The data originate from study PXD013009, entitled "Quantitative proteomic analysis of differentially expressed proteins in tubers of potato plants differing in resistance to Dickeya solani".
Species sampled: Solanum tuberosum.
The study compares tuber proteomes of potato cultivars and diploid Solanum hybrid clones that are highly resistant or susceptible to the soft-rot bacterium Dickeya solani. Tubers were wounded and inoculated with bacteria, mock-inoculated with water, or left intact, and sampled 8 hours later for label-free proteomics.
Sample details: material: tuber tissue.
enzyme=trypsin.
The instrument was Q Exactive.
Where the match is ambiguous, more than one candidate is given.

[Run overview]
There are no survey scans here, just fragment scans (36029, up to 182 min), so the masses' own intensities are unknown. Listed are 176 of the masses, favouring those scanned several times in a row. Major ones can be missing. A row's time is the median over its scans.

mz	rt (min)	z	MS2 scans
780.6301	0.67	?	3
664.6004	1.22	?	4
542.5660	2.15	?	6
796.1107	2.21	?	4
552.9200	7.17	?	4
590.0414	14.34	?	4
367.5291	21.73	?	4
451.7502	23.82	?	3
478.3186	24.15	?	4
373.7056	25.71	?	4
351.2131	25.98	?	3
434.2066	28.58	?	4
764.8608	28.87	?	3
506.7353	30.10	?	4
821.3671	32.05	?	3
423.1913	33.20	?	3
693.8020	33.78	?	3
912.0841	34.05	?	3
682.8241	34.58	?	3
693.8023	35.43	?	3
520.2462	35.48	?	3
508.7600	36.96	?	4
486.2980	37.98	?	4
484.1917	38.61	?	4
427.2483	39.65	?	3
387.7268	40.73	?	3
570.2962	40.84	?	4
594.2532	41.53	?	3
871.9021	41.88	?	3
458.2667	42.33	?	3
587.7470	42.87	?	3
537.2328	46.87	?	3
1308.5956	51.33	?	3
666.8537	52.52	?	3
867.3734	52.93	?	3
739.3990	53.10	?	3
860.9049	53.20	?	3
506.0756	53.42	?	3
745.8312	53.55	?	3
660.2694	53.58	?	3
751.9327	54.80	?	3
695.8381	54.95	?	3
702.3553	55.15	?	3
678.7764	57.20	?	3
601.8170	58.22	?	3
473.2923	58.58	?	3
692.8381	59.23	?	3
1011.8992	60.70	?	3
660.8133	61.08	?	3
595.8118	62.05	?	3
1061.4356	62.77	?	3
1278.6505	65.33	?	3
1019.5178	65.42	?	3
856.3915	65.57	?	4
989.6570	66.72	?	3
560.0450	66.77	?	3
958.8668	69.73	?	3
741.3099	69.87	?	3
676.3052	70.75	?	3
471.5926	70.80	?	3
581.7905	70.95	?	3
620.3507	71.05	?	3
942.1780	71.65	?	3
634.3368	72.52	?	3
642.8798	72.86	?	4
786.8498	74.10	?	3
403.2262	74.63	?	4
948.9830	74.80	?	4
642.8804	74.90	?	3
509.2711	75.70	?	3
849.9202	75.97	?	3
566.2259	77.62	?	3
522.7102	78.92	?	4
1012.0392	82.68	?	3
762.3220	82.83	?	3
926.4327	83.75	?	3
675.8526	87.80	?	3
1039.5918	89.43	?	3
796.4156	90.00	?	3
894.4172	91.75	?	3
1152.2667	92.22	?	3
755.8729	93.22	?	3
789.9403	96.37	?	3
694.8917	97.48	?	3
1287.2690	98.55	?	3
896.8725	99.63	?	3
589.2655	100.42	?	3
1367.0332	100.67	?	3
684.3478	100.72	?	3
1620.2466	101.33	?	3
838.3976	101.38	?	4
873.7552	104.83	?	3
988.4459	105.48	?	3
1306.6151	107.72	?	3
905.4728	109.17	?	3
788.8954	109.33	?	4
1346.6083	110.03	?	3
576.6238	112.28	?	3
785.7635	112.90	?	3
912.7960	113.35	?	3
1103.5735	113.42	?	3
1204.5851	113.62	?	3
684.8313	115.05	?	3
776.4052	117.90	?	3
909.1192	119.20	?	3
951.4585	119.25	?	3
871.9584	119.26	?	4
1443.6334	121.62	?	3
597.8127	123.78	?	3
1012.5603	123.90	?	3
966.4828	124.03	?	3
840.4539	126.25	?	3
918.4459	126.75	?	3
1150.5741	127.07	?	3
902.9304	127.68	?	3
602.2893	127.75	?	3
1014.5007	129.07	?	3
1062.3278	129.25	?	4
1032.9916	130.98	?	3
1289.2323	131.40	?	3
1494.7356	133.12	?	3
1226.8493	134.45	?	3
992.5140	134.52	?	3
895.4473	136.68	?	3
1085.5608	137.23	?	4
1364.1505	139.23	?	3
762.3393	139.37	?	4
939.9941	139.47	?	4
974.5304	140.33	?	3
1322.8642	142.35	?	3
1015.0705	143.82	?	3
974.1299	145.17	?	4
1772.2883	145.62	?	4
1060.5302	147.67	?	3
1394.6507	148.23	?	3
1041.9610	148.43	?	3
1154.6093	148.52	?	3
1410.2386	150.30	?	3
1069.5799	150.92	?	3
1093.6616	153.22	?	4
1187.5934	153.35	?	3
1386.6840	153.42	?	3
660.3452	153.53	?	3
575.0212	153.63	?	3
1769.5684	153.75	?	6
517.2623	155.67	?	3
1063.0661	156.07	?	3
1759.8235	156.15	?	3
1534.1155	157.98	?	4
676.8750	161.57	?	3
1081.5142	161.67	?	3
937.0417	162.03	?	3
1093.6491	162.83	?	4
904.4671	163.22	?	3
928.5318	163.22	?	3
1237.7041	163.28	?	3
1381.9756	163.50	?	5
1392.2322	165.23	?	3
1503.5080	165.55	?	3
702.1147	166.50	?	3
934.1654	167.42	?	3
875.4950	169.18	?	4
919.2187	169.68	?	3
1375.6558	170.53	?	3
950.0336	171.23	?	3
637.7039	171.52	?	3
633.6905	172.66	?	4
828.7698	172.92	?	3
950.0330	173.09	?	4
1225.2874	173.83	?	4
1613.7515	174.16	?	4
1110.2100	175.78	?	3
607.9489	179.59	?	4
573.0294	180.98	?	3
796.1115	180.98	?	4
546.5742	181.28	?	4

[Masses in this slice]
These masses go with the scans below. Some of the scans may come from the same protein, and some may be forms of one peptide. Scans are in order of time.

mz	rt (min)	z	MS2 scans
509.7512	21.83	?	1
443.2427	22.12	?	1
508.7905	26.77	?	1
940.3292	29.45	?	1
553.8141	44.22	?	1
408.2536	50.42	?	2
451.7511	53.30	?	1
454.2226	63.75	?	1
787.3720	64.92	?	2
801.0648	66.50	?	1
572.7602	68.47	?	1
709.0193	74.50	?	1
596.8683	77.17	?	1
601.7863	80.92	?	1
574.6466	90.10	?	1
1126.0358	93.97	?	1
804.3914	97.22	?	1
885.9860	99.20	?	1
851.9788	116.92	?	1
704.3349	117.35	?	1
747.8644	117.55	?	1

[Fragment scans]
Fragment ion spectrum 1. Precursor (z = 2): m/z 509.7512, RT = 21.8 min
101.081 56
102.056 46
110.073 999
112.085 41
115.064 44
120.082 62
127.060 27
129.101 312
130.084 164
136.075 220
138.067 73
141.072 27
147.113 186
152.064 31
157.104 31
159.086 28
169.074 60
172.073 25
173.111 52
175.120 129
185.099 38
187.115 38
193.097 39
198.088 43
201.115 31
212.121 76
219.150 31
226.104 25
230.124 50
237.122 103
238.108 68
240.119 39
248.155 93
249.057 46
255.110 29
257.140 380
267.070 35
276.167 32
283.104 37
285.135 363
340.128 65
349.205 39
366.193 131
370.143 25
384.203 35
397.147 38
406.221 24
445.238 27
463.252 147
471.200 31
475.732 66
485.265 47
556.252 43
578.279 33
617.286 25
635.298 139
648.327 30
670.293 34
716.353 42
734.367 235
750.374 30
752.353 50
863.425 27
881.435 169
Proposed peptides:
* HFVGDGGTTK - near certain, 99%
Peak annotations:
m/z 110.073: imm(H)
m/z 257.140: a(2)
m/z 285.135: b(2)
m/z 129.101: y(1)-H2O
m/z 734.367: y(8)
m/z 147.113: y(1)
m/z 881.435: y(9)
m/z 130.084: y(1)-NH3
m/z 463.252: y(5)
m/z 635.298: y(7)
m/z 366.193: b(3)-H2O
m/z 120.082: imm(F)
m/z 556.252: b(5)
m/z 716.353: y(8)-H2O
m/z 349.205: y(3)
m/z 384.203: b(3)
m/z 670.293: b(7)
m/z 578.279: y(6)
m/z 863.425: y(9)-H2O
m/z 445.238: y(5)-H2O
m/z 617.286: y(7)-H2O

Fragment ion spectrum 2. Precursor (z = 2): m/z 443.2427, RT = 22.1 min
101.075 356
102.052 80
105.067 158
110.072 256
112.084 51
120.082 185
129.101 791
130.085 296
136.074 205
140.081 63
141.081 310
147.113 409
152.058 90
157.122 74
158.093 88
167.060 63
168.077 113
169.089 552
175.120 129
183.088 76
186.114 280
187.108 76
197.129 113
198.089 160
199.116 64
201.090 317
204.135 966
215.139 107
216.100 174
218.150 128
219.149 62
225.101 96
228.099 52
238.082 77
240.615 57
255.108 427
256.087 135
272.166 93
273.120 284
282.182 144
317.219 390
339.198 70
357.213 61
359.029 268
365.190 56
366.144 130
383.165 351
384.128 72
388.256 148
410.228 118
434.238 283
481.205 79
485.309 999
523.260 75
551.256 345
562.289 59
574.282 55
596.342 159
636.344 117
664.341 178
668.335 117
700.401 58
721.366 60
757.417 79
Proposed peptides:
* QGSQPAIGK - near certain, 99%
Peak annotations:
m/z 485.309: y(5)
m/z 204.135: y(2)
m/z 255.108: b(3)-H2O
m/z 147.113: y(1)
m/z 317.219: y(3)
m/z 383.165: b(4)-H2O
m/z 551.256: b(6)-H2O
m/z 130.085: y(1)-NH3
m/z 273.120: b(3)
m/z 434.238: p-H2O(2+)
m/z 664.341: b(7)-H2O
m/z 216.100: int. SQ
m/z 198.089: int. SQ-H2O
m/z 596.342: y(6)-NH3
m/z 388.256: y(4)
m/z 282.182: int. PAI
m/z 168.077: b(2)-H2O
m/z 158.093: a(2)
m/z 757.417: y(8)
m/z 481.205: b(5)-NH3
m/z 187.108: y(2)-NH3
m/z 721.366: b(8)-H2O
m/z 700.401: y(7)

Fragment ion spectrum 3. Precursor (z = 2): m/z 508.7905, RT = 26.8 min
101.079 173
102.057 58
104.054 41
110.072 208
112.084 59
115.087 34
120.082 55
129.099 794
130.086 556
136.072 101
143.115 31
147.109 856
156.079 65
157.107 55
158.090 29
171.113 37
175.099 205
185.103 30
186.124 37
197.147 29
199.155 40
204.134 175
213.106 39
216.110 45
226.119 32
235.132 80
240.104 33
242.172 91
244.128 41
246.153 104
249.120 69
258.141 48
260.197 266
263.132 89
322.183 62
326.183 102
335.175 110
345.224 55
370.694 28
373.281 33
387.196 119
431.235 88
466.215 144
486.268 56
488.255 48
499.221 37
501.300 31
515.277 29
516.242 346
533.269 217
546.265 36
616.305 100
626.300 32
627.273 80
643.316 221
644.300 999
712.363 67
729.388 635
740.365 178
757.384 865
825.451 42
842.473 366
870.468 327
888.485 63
Proposed peptides:
* RTEEQLLK - near certain, 98%
Peak annotations:
m/z 644.300: b(5)
m/z 757.384: b(6)
m/z 729.388: a(6)
m/z 130.086: y(1)-NH3
m/z 842.473: a(7)
m/z 516.242: b(4)
m/z 870.468: b(7)
m/z 260.197: y(2)
m/z 387.196: b(3)
m/z 616.305: a(5)
m/z 627.273: b(5)-NH3
m/z 373.281: y(3)

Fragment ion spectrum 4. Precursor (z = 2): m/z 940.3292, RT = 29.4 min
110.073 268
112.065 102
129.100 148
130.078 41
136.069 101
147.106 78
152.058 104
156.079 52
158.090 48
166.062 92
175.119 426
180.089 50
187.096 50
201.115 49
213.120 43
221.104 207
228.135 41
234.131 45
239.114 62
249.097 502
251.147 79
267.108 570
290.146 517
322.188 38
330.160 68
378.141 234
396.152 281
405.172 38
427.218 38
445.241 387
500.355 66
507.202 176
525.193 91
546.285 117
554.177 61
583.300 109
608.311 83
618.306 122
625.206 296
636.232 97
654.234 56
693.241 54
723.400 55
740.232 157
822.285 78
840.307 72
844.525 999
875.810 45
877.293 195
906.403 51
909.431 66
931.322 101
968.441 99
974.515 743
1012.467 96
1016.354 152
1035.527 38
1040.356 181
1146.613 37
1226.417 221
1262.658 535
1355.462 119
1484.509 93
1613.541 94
Proposed peptides:
* EHEEEGEYHDAC[Methylthio]DDR - near certain, 99%
Peak annotations:
m/z 267.108: b(2)
m/z 290.146: y(2)
m/z 249.097: b(2)-H2O
m/z 175.119: y(1)
m/z 625.206: y(5)
m/z 396.152: b(3)
m/z 110.073: imm(H)
m/z 378.141: b(3)-H2O
m/z 1226.417: y(10)
m/z 877.293: y(7)
m/z 1040.356: y(8)
m/z 740.232: y(6)
m/z 1355.462: y(11)
m/z 931.322: p-H2O(2+)
m/z 636.232: b(5)-H2O
m/z 1613.541: y(13)
m/z 1484.509: y(12)
m/z 525.193: b(4)
m/z 822.285: b(7)-H2O
m/z 840.307: b(7)
m/z 239.114: a(2)
m/z 554.177: y(4)
m/z 654.234: b(5)
m/z 693.241: b(6)-H2O
m/z 158.090: y(1)-NH3
m/z 875.810: y(14)(2+)
m/z 405.172: y(3)

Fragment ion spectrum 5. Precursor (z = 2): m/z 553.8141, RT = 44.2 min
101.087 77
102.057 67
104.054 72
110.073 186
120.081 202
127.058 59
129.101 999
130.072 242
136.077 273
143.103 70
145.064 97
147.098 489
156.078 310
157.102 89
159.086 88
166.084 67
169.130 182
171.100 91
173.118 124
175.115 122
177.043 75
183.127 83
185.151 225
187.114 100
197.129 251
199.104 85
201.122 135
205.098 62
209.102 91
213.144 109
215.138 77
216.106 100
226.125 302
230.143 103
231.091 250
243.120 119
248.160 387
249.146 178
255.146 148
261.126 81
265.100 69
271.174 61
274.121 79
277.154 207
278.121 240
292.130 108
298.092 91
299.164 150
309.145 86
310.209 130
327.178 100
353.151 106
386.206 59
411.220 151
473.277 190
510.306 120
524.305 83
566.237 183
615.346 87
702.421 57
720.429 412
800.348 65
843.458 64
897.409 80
Proposed peptides: unknown

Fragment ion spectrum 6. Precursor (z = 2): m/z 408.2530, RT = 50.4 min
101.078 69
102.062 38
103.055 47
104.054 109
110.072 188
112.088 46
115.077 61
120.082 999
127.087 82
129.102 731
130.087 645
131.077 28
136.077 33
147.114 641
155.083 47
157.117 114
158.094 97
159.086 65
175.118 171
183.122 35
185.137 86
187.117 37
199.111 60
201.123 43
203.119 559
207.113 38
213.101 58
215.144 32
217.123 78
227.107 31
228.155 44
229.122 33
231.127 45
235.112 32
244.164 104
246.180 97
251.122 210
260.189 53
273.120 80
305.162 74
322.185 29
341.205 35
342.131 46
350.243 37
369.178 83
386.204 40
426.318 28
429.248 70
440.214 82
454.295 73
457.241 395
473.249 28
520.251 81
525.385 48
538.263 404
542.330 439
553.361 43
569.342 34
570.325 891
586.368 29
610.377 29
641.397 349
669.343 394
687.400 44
Proposed peptides: no reliable match

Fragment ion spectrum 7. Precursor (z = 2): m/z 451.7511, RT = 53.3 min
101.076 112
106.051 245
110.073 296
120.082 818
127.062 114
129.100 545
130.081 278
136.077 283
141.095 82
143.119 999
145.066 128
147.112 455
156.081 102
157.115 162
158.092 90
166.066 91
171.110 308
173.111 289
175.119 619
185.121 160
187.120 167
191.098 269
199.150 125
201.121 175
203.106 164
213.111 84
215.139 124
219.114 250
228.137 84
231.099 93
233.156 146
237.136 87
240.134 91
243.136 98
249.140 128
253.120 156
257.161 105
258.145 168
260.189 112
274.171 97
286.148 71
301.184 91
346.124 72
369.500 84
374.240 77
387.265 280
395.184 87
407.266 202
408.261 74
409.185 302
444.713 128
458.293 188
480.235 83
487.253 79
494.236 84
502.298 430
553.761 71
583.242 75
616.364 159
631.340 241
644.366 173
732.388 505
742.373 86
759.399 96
Proposed peptides:
* GLTEDLVR - very likely, 90%
Peak annotations:
m/z 143.119: a(2)
m/z 175.119: y(1)
m/z 732.388: y(6)
m/z 502.298: y(4)
m/z 171.110: b(2)
m/z 631.340: y(5)
m/z 257.161: y(2)-NH3
m/z 243.136: y(4)-NH3(2+)
m/z 158.092: y(1)-NH3
m/z 346.124: int. TED

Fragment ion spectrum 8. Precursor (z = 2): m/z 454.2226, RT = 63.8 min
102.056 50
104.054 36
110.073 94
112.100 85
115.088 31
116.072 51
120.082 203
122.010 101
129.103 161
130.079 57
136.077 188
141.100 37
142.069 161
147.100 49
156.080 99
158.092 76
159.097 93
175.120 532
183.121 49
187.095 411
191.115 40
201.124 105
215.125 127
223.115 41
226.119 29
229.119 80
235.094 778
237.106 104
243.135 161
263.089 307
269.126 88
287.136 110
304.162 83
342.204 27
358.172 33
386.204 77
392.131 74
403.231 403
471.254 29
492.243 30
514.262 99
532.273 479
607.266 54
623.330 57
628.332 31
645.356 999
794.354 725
Proposed peptides:
* LC[Methylthio]LEVER - near certain, 99%
Peak annotations:
m/z 645.356: y(5)
m/z 235.094: a(2)
m/z 794.354: y(6)
m/z 175.120: y(1)
m/z 532.273: y(4)
m/z 403.231: y(3)
m/z 263.089: b(2)
m/z 243.135: int. LE
m/z 287.136: y(2)-NH3
m/z 201.124: int. EV-CO
m/z 514.262: y(4)-H2O
m/z 304.162: y(2)
m/z 229.119: int. EV
m/z 386.204: y(3)-NH3
m/z 158.092: y(1)-NH3
m/z 392.131: int. C[Methylthio]LE
m/z 102.056: imm(E)
m/z 628.332: y(5)-NH3
m/z 342.204: int. LEV

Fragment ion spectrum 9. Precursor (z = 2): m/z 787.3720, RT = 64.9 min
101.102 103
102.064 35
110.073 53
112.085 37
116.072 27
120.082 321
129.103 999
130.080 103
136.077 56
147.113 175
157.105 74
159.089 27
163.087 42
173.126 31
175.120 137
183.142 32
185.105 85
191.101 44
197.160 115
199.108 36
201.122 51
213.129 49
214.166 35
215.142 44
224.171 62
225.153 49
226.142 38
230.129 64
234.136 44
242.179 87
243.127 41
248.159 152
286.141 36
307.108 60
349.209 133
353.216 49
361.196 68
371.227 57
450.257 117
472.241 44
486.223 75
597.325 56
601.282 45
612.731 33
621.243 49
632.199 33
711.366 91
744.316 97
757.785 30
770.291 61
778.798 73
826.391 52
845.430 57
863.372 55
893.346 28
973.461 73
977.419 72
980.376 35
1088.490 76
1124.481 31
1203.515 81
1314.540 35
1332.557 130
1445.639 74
Proposed peptides:
* KLEDDFDNFTTTK - near certain, 99%
Peak annotations:
m/z 129.103: y(1)-H2O
m/z 120.082: imm(F)
m/z 147.113: y(1)
m/z 248.159: y(2)
m/z 349.209: y(3)
m/z 1332.557: y(11)
m/z 450.257: y(4)
m/z 711.366: y(6)
m/z 1203.515: y(10)
m/z 1088.490: y(9)
m/z 1445.639: y(12)
m/z 973.461: y(8)
m/z 977.419: b(8)
m/z 371.227: b(3)
m/z 597.325: y(5)
m/z 863.372: b(7)
m/z 826.391: y(7)
m/z 353.216: b(3)-H2O
m/z 601.282: b(5)
m/z 1314.540: y(11)-H2O
m/z 1124.481: b(9)

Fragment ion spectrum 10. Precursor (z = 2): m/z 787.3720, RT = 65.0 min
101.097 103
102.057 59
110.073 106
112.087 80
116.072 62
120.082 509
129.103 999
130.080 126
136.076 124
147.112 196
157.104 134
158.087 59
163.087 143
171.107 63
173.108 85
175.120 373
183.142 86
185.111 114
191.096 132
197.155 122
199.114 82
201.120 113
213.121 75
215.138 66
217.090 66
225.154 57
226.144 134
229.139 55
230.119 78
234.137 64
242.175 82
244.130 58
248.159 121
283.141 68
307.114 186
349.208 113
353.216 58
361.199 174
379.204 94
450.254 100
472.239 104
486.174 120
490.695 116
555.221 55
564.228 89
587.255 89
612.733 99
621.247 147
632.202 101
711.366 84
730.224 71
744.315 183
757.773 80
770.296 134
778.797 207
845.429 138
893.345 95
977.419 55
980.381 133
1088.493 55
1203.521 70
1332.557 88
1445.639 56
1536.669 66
The same precursor as scan 9 and at about the same time. Shared peaks include scan 9's y(2), y(3), y(4), y(6), y(9), y(10), y(11) and y(12).
Proposed peptides:
* KLEDDFDNFTTTK - near certain, 99%
Peak annotations:
m/z 129.103: y(1)-H2O
m/z 120.082: imm(F)
m/z 147.112: y(1)
m/z 248.159: y(2)
m/z 349.208: y(3)
m/z 450.254: y(4)
m/z 1332.557: y(11)
m/z 711.366: y(6)
m/z 1203.521: y(10)
m/z 353.216: b(3)-H2O
m/z 1445.639: y(12)
m/z 1088.493: y(9)
m/z 977.419: b(8)

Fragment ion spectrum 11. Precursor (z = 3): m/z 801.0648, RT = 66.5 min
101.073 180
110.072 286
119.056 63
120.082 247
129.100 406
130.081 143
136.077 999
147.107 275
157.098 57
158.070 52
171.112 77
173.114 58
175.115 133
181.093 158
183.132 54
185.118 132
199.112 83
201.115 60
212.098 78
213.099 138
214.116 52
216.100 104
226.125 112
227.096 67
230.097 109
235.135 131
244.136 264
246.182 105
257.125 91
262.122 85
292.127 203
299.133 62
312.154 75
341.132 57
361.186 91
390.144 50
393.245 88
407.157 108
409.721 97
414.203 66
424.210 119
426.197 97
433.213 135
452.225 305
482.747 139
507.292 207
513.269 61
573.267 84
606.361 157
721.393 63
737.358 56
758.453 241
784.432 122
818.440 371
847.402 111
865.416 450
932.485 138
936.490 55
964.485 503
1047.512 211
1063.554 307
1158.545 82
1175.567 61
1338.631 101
Proposed peptides:
* NTVHPSTQVVYQDNPDVNFVK - near certain, 99%
Peak annotations:
m/z 136.077: imm(Y)
m/z 964.485: b(9)
m/z 865.416: b(8)
m/z 818.440: y(7)
m/z 1063.554: b(10)
m/z 452.225: b(4)
m/z 110.072: imm(H)
m/z 120.082: imm(F)
m/z 1047.512: y(9)
m/z 507.292: y(4)
m/z 292.127: int. YQ
m/z 606.361: y(5)
m/z 482.747: b(9)(2+)
m/z 932.485: y(8)
m/z 433.213: b(8)(2+)
m/z 424.210: b(8)-H2O(2+)
m/z 847.402: b(8)-H2O
m/z 407.157: int. YQD
m/z 246.182: y(2)
m/z 216.100: b(2)
m/z 1338.631: y(11)
m/z 426.197: int. NPDV
m/z 409.721: y(7)(2+)
m/z 361.186: int. VNF
m/z 573.267: int. PDVNF
m/z 1158.545: y(10)-NH3
m/z 312.154: int. PDV
m/z 721.393: y(6)
m/z 1175.567: y(10)
m/z 513.269: int. PSTQV
m/z 737.358: b(7)
m/z 936.490: a(9)

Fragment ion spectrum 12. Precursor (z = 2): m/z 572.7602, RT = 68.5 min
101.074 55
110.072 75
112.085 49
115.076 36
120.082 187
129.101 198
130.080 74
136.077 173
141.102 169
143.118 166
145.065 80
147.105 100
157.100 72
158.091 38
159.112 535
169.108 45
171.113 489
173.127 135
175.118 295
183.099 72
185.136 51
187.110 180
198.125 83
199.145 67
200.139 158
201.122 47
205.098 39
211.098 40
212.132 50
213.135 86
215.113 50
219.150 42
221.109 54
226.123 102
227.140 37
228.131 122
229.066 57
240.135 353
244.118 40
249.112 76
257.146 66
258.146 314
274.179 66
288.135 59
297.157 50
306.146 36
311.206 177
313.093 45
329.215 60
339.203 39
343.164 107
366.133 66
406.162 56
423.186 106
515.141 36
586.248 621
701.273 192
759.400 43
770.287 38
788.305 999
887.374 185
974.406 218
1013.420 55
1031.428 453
Proposed peptides:
* LGSVSDYC[Methylthio]VR - near certain, 99%
Peak annotations:
m/z 788.305: y(6)
m/z 586.248: y(4)
m/z 159.112: int. SV-CO
m/z 171.113: b(2)
m/z 1031.428: y(9)
m/z 240.135: b(3)-H2O
m/z 258.146: b(3)
m/z 175.118: y(1)
m/z 974.406: y(8)
m/z 701.273: y(5)
m/z 887.374: y(7)
m/z 187.110: int. SV
m/z 136.077: imm(Y)
m/z 143.118: a(2)
m/z 423.186: y(3)
m/z 406.162: y(3)-NH3
m/z 1013.420: y(9)-H2O
m/z 339.203: b(4)-H2O
m/z 158.091: y(1)-NH3

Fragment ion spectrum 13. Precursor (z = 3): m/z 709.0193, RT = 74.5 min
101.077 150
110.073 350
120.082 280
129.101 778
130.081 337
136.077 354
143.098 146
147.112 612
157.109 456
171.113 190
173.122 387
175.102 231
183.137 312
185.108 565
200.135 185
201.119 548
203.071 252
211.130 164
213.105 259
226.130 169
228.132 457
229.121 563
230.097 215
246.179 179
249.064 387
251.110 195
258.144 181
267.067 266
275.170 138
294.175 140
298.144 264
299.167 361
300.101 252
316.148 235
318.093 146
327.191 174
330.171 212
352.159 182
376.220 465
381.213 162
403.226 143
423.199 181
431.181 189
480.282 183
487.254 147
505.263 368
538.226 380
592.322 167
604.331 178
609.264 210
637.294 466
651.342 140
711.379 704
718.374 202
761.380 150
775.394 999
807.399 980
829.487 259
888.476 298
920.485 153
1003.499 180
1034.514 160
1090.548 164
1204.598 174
Proposed peptides:
* VDHADVAVLDSDLGNVETQK - near certain, 99%
Peak annotations:
m/z 775.394: y(7)
m/z 807.399: b(8)
m/z 129.101: y(1)-H2O
m/z 147.112: y(1)
m/z 637.294: b(6)
m/z 376.220: y(3)
m/z 538.226: b(5)
m/z 505.263: y(4)
m/z 110.073: imm(H)
m/z 888.476: y(8)
m/z 316.148: int. LDS
m/z 718.374: y(6)
m/z 431.181: int. LDSD
m/z 352.159: b(3)
m/z 423.199: b(4)
m/z 258.144: y(2)-NH3
m/z 1003.499: y(9)
m/z 604.331: y(5)
m/z 1090.548: y(10)
m/z 920.485: b(9)
m/z 487.254: y(4)-H2O
m/z 318.093: int. DSD
m/z 275.170: y(2)

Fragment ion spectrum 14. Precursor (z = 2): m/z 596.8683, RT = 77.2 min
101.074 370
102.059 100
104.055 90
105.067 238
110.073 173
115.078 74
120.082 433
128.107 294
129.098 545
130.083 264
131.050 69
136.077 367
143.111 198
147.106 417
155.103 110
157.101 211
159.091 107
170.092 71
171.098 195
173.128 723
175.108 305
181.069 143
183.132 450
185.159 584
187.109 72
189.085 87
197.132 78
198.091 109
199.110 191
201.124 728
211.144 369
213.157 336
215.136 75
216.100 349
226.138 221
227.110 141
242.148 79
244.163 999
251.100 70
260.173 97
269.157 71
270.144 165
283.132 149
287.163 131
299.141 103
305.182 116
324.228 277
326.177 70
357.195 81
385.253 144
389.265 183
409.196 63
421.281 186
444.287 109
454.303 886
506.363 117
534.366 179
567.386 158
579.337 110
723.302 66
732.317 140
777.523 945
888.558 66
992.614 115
Proposed peptides:
* VTSQPLLPLPK - near certain, 99%
Peak annotations:
m/z 244.163: y(2)
m/z 777.523: y(7)
m/z 454.303: y(4)
m/z 201.124: b(2)
m/z 173.128: a(2)
m/z 324.228: int. PLL
m/z 421.281: int. PLLP
m/z 389.265: y(7)(2+)
m/z 534.366: int. PLLPL
m/z 270.144: b(3)-H2O
m/z 567.386: y(5)
m/z 992.614: y(9)
m/z 888.558: y(8)-NH3

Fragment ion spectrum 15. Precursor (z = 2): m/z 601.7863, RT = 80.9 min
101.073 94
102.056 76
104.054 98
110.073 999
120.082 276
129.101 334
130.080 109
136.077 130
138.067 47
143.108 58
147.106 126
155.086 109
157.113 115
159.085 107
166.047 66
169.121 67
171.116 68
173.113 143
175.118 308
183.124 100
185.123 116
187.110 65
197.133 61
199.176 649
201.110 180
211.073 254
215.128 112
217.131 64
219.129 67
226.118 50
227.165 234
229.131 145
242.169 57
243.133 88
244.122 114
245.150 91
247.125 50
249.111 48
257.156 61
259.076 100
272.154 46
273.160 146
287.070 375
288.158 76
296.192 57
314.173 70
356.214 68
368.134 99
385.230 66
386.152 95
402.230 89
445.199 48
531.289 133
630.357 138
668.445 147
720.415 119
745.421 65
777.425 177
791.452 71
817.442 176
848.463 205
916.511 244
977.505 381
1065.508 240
Proposed peptides:
* HC[Methylthio]VC[Methylthio]PVVVVR - near certain, 99%
Peak annotations:
m/z 110.073: imm(H)
m/z 175.118: y(1)
m/z 916.511: y(8)
m/z 1065.508: y(9)
m/z 817.442: y(7)
m/z 668.445: y(6)

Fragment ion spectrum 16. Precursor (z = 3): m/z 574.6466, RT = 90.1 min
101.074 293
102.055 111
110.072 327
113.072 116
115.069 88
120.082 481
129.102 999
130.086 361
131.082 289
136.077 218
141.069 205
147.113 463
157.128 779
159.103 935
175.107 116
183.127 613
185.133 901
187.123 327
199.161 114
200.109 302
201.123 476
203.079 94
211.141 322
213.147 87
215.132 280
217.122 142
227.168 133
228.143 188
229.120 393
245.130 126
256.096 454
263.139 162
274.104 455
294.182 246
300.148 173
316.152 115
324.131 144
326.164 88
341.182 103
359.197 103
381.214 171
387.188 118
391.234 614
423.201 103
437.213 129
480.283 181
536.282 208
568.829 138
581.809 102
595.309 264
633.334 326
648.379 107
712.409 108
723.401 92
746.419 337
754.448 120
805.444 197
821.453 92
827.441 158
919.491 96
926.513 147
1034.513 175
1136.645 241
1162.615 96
Proposed peptides:
* ASDLAQPLVDAHIPFK - near certain, 99%
Peak annotations:
m/z 129.102: y(1)-H2O
m/z 391.234: y(3)
m/z 120.082: imm(F)
m/z 147.113: y(1)
m/z 274.104: b(3)
m/z 256.096: b(3)-H2O
m/z 130.086: y(1)-NH3
m/z 110.072: imm(H)
m/z 633.334: int. PLVDAH
m/z 131.082: a(2)
m/z 294.182: y(2)
m/z 1136.645: y(10)
m/z 827.441: y(7)
m/z 926.513: y(8)
m/z 324.131: int. DAH
m/z 568.829: y(10)(2+)
m/z 437.213: int. DAHI
m/z 387.188: b(4)
m/z 316.152: int. SDL
m/z 712.409: y(6)
m/z 423.201: int. VDAH

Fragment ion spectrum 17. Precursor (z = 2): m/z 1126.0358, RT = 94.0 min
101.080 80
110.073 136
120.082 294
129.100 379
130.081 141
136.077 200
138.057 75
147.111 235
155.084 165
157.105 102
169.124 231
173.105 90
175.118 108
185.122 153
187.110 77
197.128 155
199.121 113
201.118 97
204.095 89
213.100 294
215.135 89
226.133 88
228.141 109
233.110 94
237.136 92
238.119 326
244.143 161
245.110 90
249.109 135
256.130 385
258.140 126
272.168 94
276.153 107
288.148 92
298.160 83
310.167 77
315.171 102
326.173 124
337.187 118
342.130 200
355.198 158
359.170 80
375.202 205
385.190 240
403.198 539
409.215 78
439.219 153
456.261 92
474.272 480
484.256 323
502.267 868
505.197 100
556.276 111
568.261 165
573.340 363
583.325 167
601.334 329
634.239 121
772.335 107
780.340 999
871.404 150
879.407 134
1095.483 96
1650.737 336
Proposed peptides:
* VPGTFVPDLTESEVPDEYEK - near certain, 99%
Peak annotations:
m/z 780.340: y(6)
m/z 502.267: b(5)
m/z 403.198: int. PGTF
m/z 474.272: a(5)
m/z 256.130: int. PGT
m/z 573.340: a(6)
m/z 1650.737: y(14)
m/z 601.334: b(6)
m/z 238.119: int. PGT-H2O
m/z 484.256: b(5)-H2O
m/z 120.082: imm(F)
m/z 147.111: y(1)
m/z 342.130: int. PDE
m/z 136.077: imm(Y)
m/z 583.325: b(6)-H2O
m/z 568.261: y(4)
m/z 355.198: b(4)
m/z 197.128: b(2)
m/z 439.219: y(3)
m/z 879.407: y(7)
m/z 326.173: int. PDL
m/z 634.239: int. PDEYE
m/z 337.187: b(4)-H2O
m/z 276.153: y(2)
m/z 1095.483: y(9)

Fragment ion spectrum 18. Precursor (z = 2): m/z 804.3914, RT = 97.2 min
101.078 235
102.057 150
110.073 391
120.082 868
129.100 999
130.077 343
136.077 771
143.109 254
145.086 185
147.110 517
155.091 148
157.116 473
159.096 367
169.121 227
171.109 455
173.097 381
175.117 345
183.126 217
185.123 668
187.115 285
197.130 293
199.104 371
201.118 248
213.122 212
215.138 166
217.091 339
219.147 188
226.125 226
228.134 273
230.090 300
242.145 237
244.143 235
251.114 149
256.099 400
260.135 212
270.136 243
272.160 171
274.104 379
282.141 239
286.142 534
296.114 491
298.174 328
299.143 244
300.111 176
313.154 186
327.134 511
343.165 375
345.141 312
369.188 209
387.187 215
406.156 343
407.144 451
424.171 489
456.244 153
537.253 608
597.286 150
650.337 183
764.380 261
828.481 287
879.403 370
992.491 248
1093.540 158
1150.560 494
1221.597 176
Proposed peptides:
* IGDTAGTIDNIIQC[Methylthio]K - near certain, 99%
Peak annotations:
m/z 537.253: y(4)
m/z 286.142: b(3)
m/z 1150.560: y(10)
m/z 424.171: y(3)
m/z 407.144: y(3)-NH3
m/z 274.104: int. GDT
m/z 879.403: y(7)
m/z 406.156: y(3)-H2O
m/z 345.141: int. GDTA
m/z 764.380: y(6)
m/z 992.491: y(8)
m/z 387.187: b(4)
m/z 650.337: y(5)
m/z 1221.597: y(11)
m/z 272.160: int. GTI
m/z 1093.540: y(9)
m/z 456.244: int. IDNI

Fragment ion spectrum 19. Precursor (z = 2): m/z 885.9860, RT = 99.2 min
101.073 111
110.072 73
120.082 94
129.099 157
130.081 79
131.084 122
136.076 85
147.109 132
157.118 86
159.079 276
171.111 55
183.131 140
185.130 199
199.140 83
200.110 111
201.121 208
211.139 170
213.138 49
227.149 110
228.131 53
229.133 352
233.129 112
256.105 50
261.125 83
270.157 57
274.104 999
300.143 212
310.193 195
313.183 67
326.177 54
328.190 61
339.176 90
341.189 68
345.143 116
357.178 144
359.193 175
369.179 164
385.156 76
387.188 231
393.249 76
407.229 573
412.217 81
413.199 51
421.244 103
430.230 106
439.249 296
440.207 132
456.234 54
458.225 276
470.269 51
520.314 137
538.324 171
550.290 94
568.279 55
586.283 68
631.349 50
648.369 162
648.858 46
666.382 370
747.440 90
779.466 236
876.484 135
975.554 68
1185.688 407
Proposed peptides:
* SADLAQPLVEVQIPYK - near certain, 99%
Peak annotations:
m/z 274.104: b(3)
m/z 407.229: y(3)
m/z 1185.688: y(10)
m/z 666.382: int. PLVEVQ
m/z 458.225: b(5)
m/z 159.079: b(2)
m/z 387.188: b(4)
m/z 185.130: int. LA
m/z 359.193: a(4)
m/z 538.324: int. PLVEV
m/z 369.179: b(4)-H2O
m/z 648.369: y(5)
m/z 357.178: int. EVQ
m/z 520.314: y(4)
m/z 876.484: y(7)
m/z 131.084: a(2)
m/z 233.129: int. PY-CO
m/z 430.230: a(5)
m/z 747.440: y(6)
m/z 136.076: imm(Y)
m/z 261.125: int. PY
m/z 586.283: b(6)
m/z 975.554: y(8)
m/z 631.349: y(5)-NH3
m/z 648.858: y(11)-NH3(2+)

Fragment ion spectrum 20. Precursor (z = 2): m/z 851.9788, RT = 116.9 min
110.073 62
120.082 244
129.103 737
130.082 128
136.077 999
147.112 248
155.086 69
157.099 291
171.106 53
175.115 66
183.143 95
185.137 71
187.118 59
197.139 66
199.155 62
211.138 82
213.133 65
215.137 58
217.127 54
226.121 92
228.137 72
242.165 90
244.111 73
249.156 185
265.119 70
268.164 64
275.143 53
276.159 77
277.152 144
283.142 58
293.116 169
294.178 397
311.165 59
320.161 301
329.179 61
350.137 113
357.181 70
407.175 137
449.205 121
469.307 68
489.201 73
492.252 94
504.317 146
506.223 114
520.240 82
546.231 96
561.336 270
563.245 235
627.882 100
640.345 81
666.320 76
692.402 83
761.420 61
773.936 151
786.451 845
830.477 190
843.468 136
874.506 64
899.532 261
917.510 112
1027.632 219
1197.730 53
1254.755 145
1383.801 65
Proposed peptides:
* NYSTPIKIQSLPVSR - toss-up, 40%
Peak annotations:
m/z 136.077: imm(Y)
m/z 786.451: y(7)
m/z 899.532: y(8)
m/z 563.245: b(5)
m/z 1027.632: y(9)
m/z 843.468: p-NH3(2+)
m/z 449.205: int. YSTP
m/z 917.510: b(8)

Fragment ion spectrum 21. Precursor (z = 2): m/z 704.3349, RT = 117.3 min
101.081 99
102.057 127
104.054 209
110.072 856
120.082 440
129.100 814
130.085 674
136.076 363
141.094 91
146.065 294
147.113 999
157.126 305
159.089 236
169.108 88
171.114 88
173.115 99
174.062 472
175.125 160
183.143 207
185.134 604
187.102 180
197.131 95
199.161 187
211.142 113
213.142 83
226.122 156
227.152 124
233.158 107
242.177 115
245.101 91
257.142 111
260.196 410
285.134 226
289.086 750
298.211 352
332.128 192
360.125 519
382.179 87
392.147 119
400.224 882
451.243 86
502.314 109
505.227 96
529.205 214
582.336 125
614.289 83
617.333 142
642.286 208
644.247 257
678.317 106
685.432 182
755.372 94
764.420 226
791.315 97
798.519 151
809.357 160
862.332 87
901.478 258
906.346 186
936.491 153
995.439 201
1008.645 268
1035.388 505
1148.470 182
Proposed peptides:
* [Acetyl]-MDAFHFDEIIK - near certain, 99%
Peak annotations:
m/z 147.113: y(1)
m/z 110.072: imm(H)
m/z 289.086: b(2)
m/z 130.085: y(1)-NH3
m/z 360.125: b(3)
m/z 1035.388: b(8)
m/z 120.082: imm(F)
m/z 260.196: y(2)
m/z 146.065: a(1)
m/z 901.478: y(7)
m/z 644.247: b(5)
m/z 764.420: y(6)
m/z 285.134: int. FH
m/z 529.205: int. HFDE
m/z 104.054: imm(M)
m/z 332.128: a(3)
m/z 906.346: b(7)
m/z 1148.470: b(9)
m/z 392.147: int. FDE
m/z 257.142: int. FH-CO
m/z 791.315: b(6)
m/z 505.227: int. FDEI
m/z 451.243: y(7)(2+)

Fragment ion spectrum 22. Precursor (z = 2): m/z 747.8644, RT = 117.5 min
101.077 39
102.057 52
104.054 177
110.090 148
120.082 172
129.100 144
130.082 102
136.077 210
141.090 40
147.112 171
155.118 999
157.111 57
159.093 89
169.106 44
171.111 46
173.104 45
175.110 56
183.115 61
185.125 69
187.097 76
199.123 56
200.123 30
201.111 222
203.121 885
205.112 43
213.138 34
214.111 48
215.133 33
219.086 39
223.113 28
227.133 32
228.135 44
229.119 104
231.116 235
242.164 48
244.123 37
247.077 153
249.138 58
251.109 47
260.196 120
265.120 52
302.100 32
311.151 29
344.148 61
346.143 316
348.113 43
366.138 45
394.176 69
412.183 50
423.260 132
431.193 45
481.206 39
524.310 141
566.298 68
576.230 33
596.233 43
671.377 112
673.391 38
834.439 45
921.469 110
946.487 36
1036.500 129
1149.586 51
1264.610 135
Proposed peptides:
* VMDLDSYFTYLK - near certain, 99%
Peak annotations:
m/z 203.121: a(2)
m/z 346.143: b(3)
m/z 231.116: b(2)
m/z 136.077: imm(Y)
m/z 104.054: imm(M)
m/z 120.082: imm(F)
m/z 147.112: y(1)
m/z 247.077: int. MD
m/z 524.310: y(4)
m/z 1264.610: y(10)
m/z 423.260: y(3)
m/z 1036.500: y(8)
m/z 260.196: y(2)
m/z 671.377: y(5)
m/z 921.469: y(7)
m/z 229.119: int. DL
m/z 344.148: int. DLD
m/z 265.120: int. TY
m/z 1149.586: y(9)
m/z 834.439: y(6)

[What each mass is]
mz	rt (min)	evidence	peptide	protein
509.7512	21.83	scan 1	HFVGDGGTTK	Hydrolase, hydrolyzing O-glycosyl compounds (A0ABQ7ULT1)
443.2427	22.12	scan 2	QGSQPAIGK	UspA domain-containing protein (A0ABQ7WBU7)
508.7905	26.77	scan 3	RTEEQLLK	Putative remorin a3b4 (B2CQ96)
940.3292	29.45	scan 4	EHEEEGEYHDAC[Methylthio]DDR	UspA domain-containing protein (A0ABQ7WBU7)
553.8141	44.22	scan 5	unknown	-
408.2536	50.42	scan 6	unknown	-
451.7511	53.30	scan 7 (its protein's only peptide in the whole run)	GLTEDLVR	Cystathionine beta-lyase, chloroplastic (M1CX99) (rests on one peptide)
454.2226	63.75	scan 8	LC[Methylthio]LEVER	UspA domain-containing protein (A0ABQ7WBU7)
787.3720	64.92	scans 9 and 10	KLEDDFDNFTTTK	a variant or close relative of UspA domain-containing protein (A0ABQ7WBU7)
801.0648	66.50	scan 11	NTVHPSTQVVYQDNPDVNFVK	Hydrolase, hydrolyzing O-glycosyl compounds (A0ABQ7ULT1)
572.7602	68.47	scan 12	LGSVSDYC[Methylthio]VR	UspA domain-containing protein (A0ABQ7WBU7)
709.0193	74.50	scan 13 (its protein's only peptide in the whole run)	VDHADVAVLDSDLGNVETQK	Dolichyl-diphosphooligosaccharide--protein glycosyltransferase subunit 2 (A0ABQ7UEA3) (rests on one peptide)
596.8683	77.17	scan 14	VTSQPLLPLPK	Hydrolase, hydrolyzing O-glycosyl compounds (A0ABQ7ULT1)
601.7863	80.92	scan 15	HC[Methylthio]VC[Methylthio]PVVVVR	UspA domain-containing protein (A0ABQ7WBU7)
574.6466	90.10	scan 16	ASDLAQPLVDAHIPFK	a variant or close relative of UspA domain-containing protein (A0ABQ7WBU7)
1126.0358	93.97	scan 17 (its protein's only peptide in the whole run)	VPGTFVPDLTESEVPDEYEK	Cytidyltransferase-like domain-containing protein (A0ABQ7UPW5) (rests on one peptide)
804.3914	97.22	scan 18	IGDTAGTIDNIIQC[Methylthio]K	ATP citrate synthase (A0ABQ7VVL0)
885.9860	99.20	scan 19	SADLAQPLVEVQIPYK	UspA domain-containing protein (A0ABQ7WBU7)
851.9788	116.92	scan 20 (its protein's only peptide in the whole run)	NYSTPIKIQSLPVSR (only a guess)	GTP-binding protein (M1D5F3), if the peptide is right (rests on one peptide)
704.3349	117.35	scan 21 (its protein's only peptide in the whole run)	[Acetyl]-MDAFHFDEIIK	Uncharacterized protein (A0ABQ7WP11) (rests on one peptide)
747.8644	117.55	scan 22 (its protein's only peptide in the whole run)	VMDLDSYFTYLK	S-adenosylmethionine-dependent methyltransferase (M1APW6) (rests on one peptide)

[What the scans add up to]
- Scans 1, 11 and 14: 3 peptides of Hydrolase, hydrolyzing O-glycosyl compounds (KY290_029105, A0ABQ7ULT1). These scans cover residues 227-236, 417-427 and 473-493 of its 624 residues.
- Scans 2, 4, 8, 9, 10, 12, 15, 16 and 19: 8 peptides of UspA domain-containing protein (KY290_004663, A0ABQ7WBU7) or of its close relatives.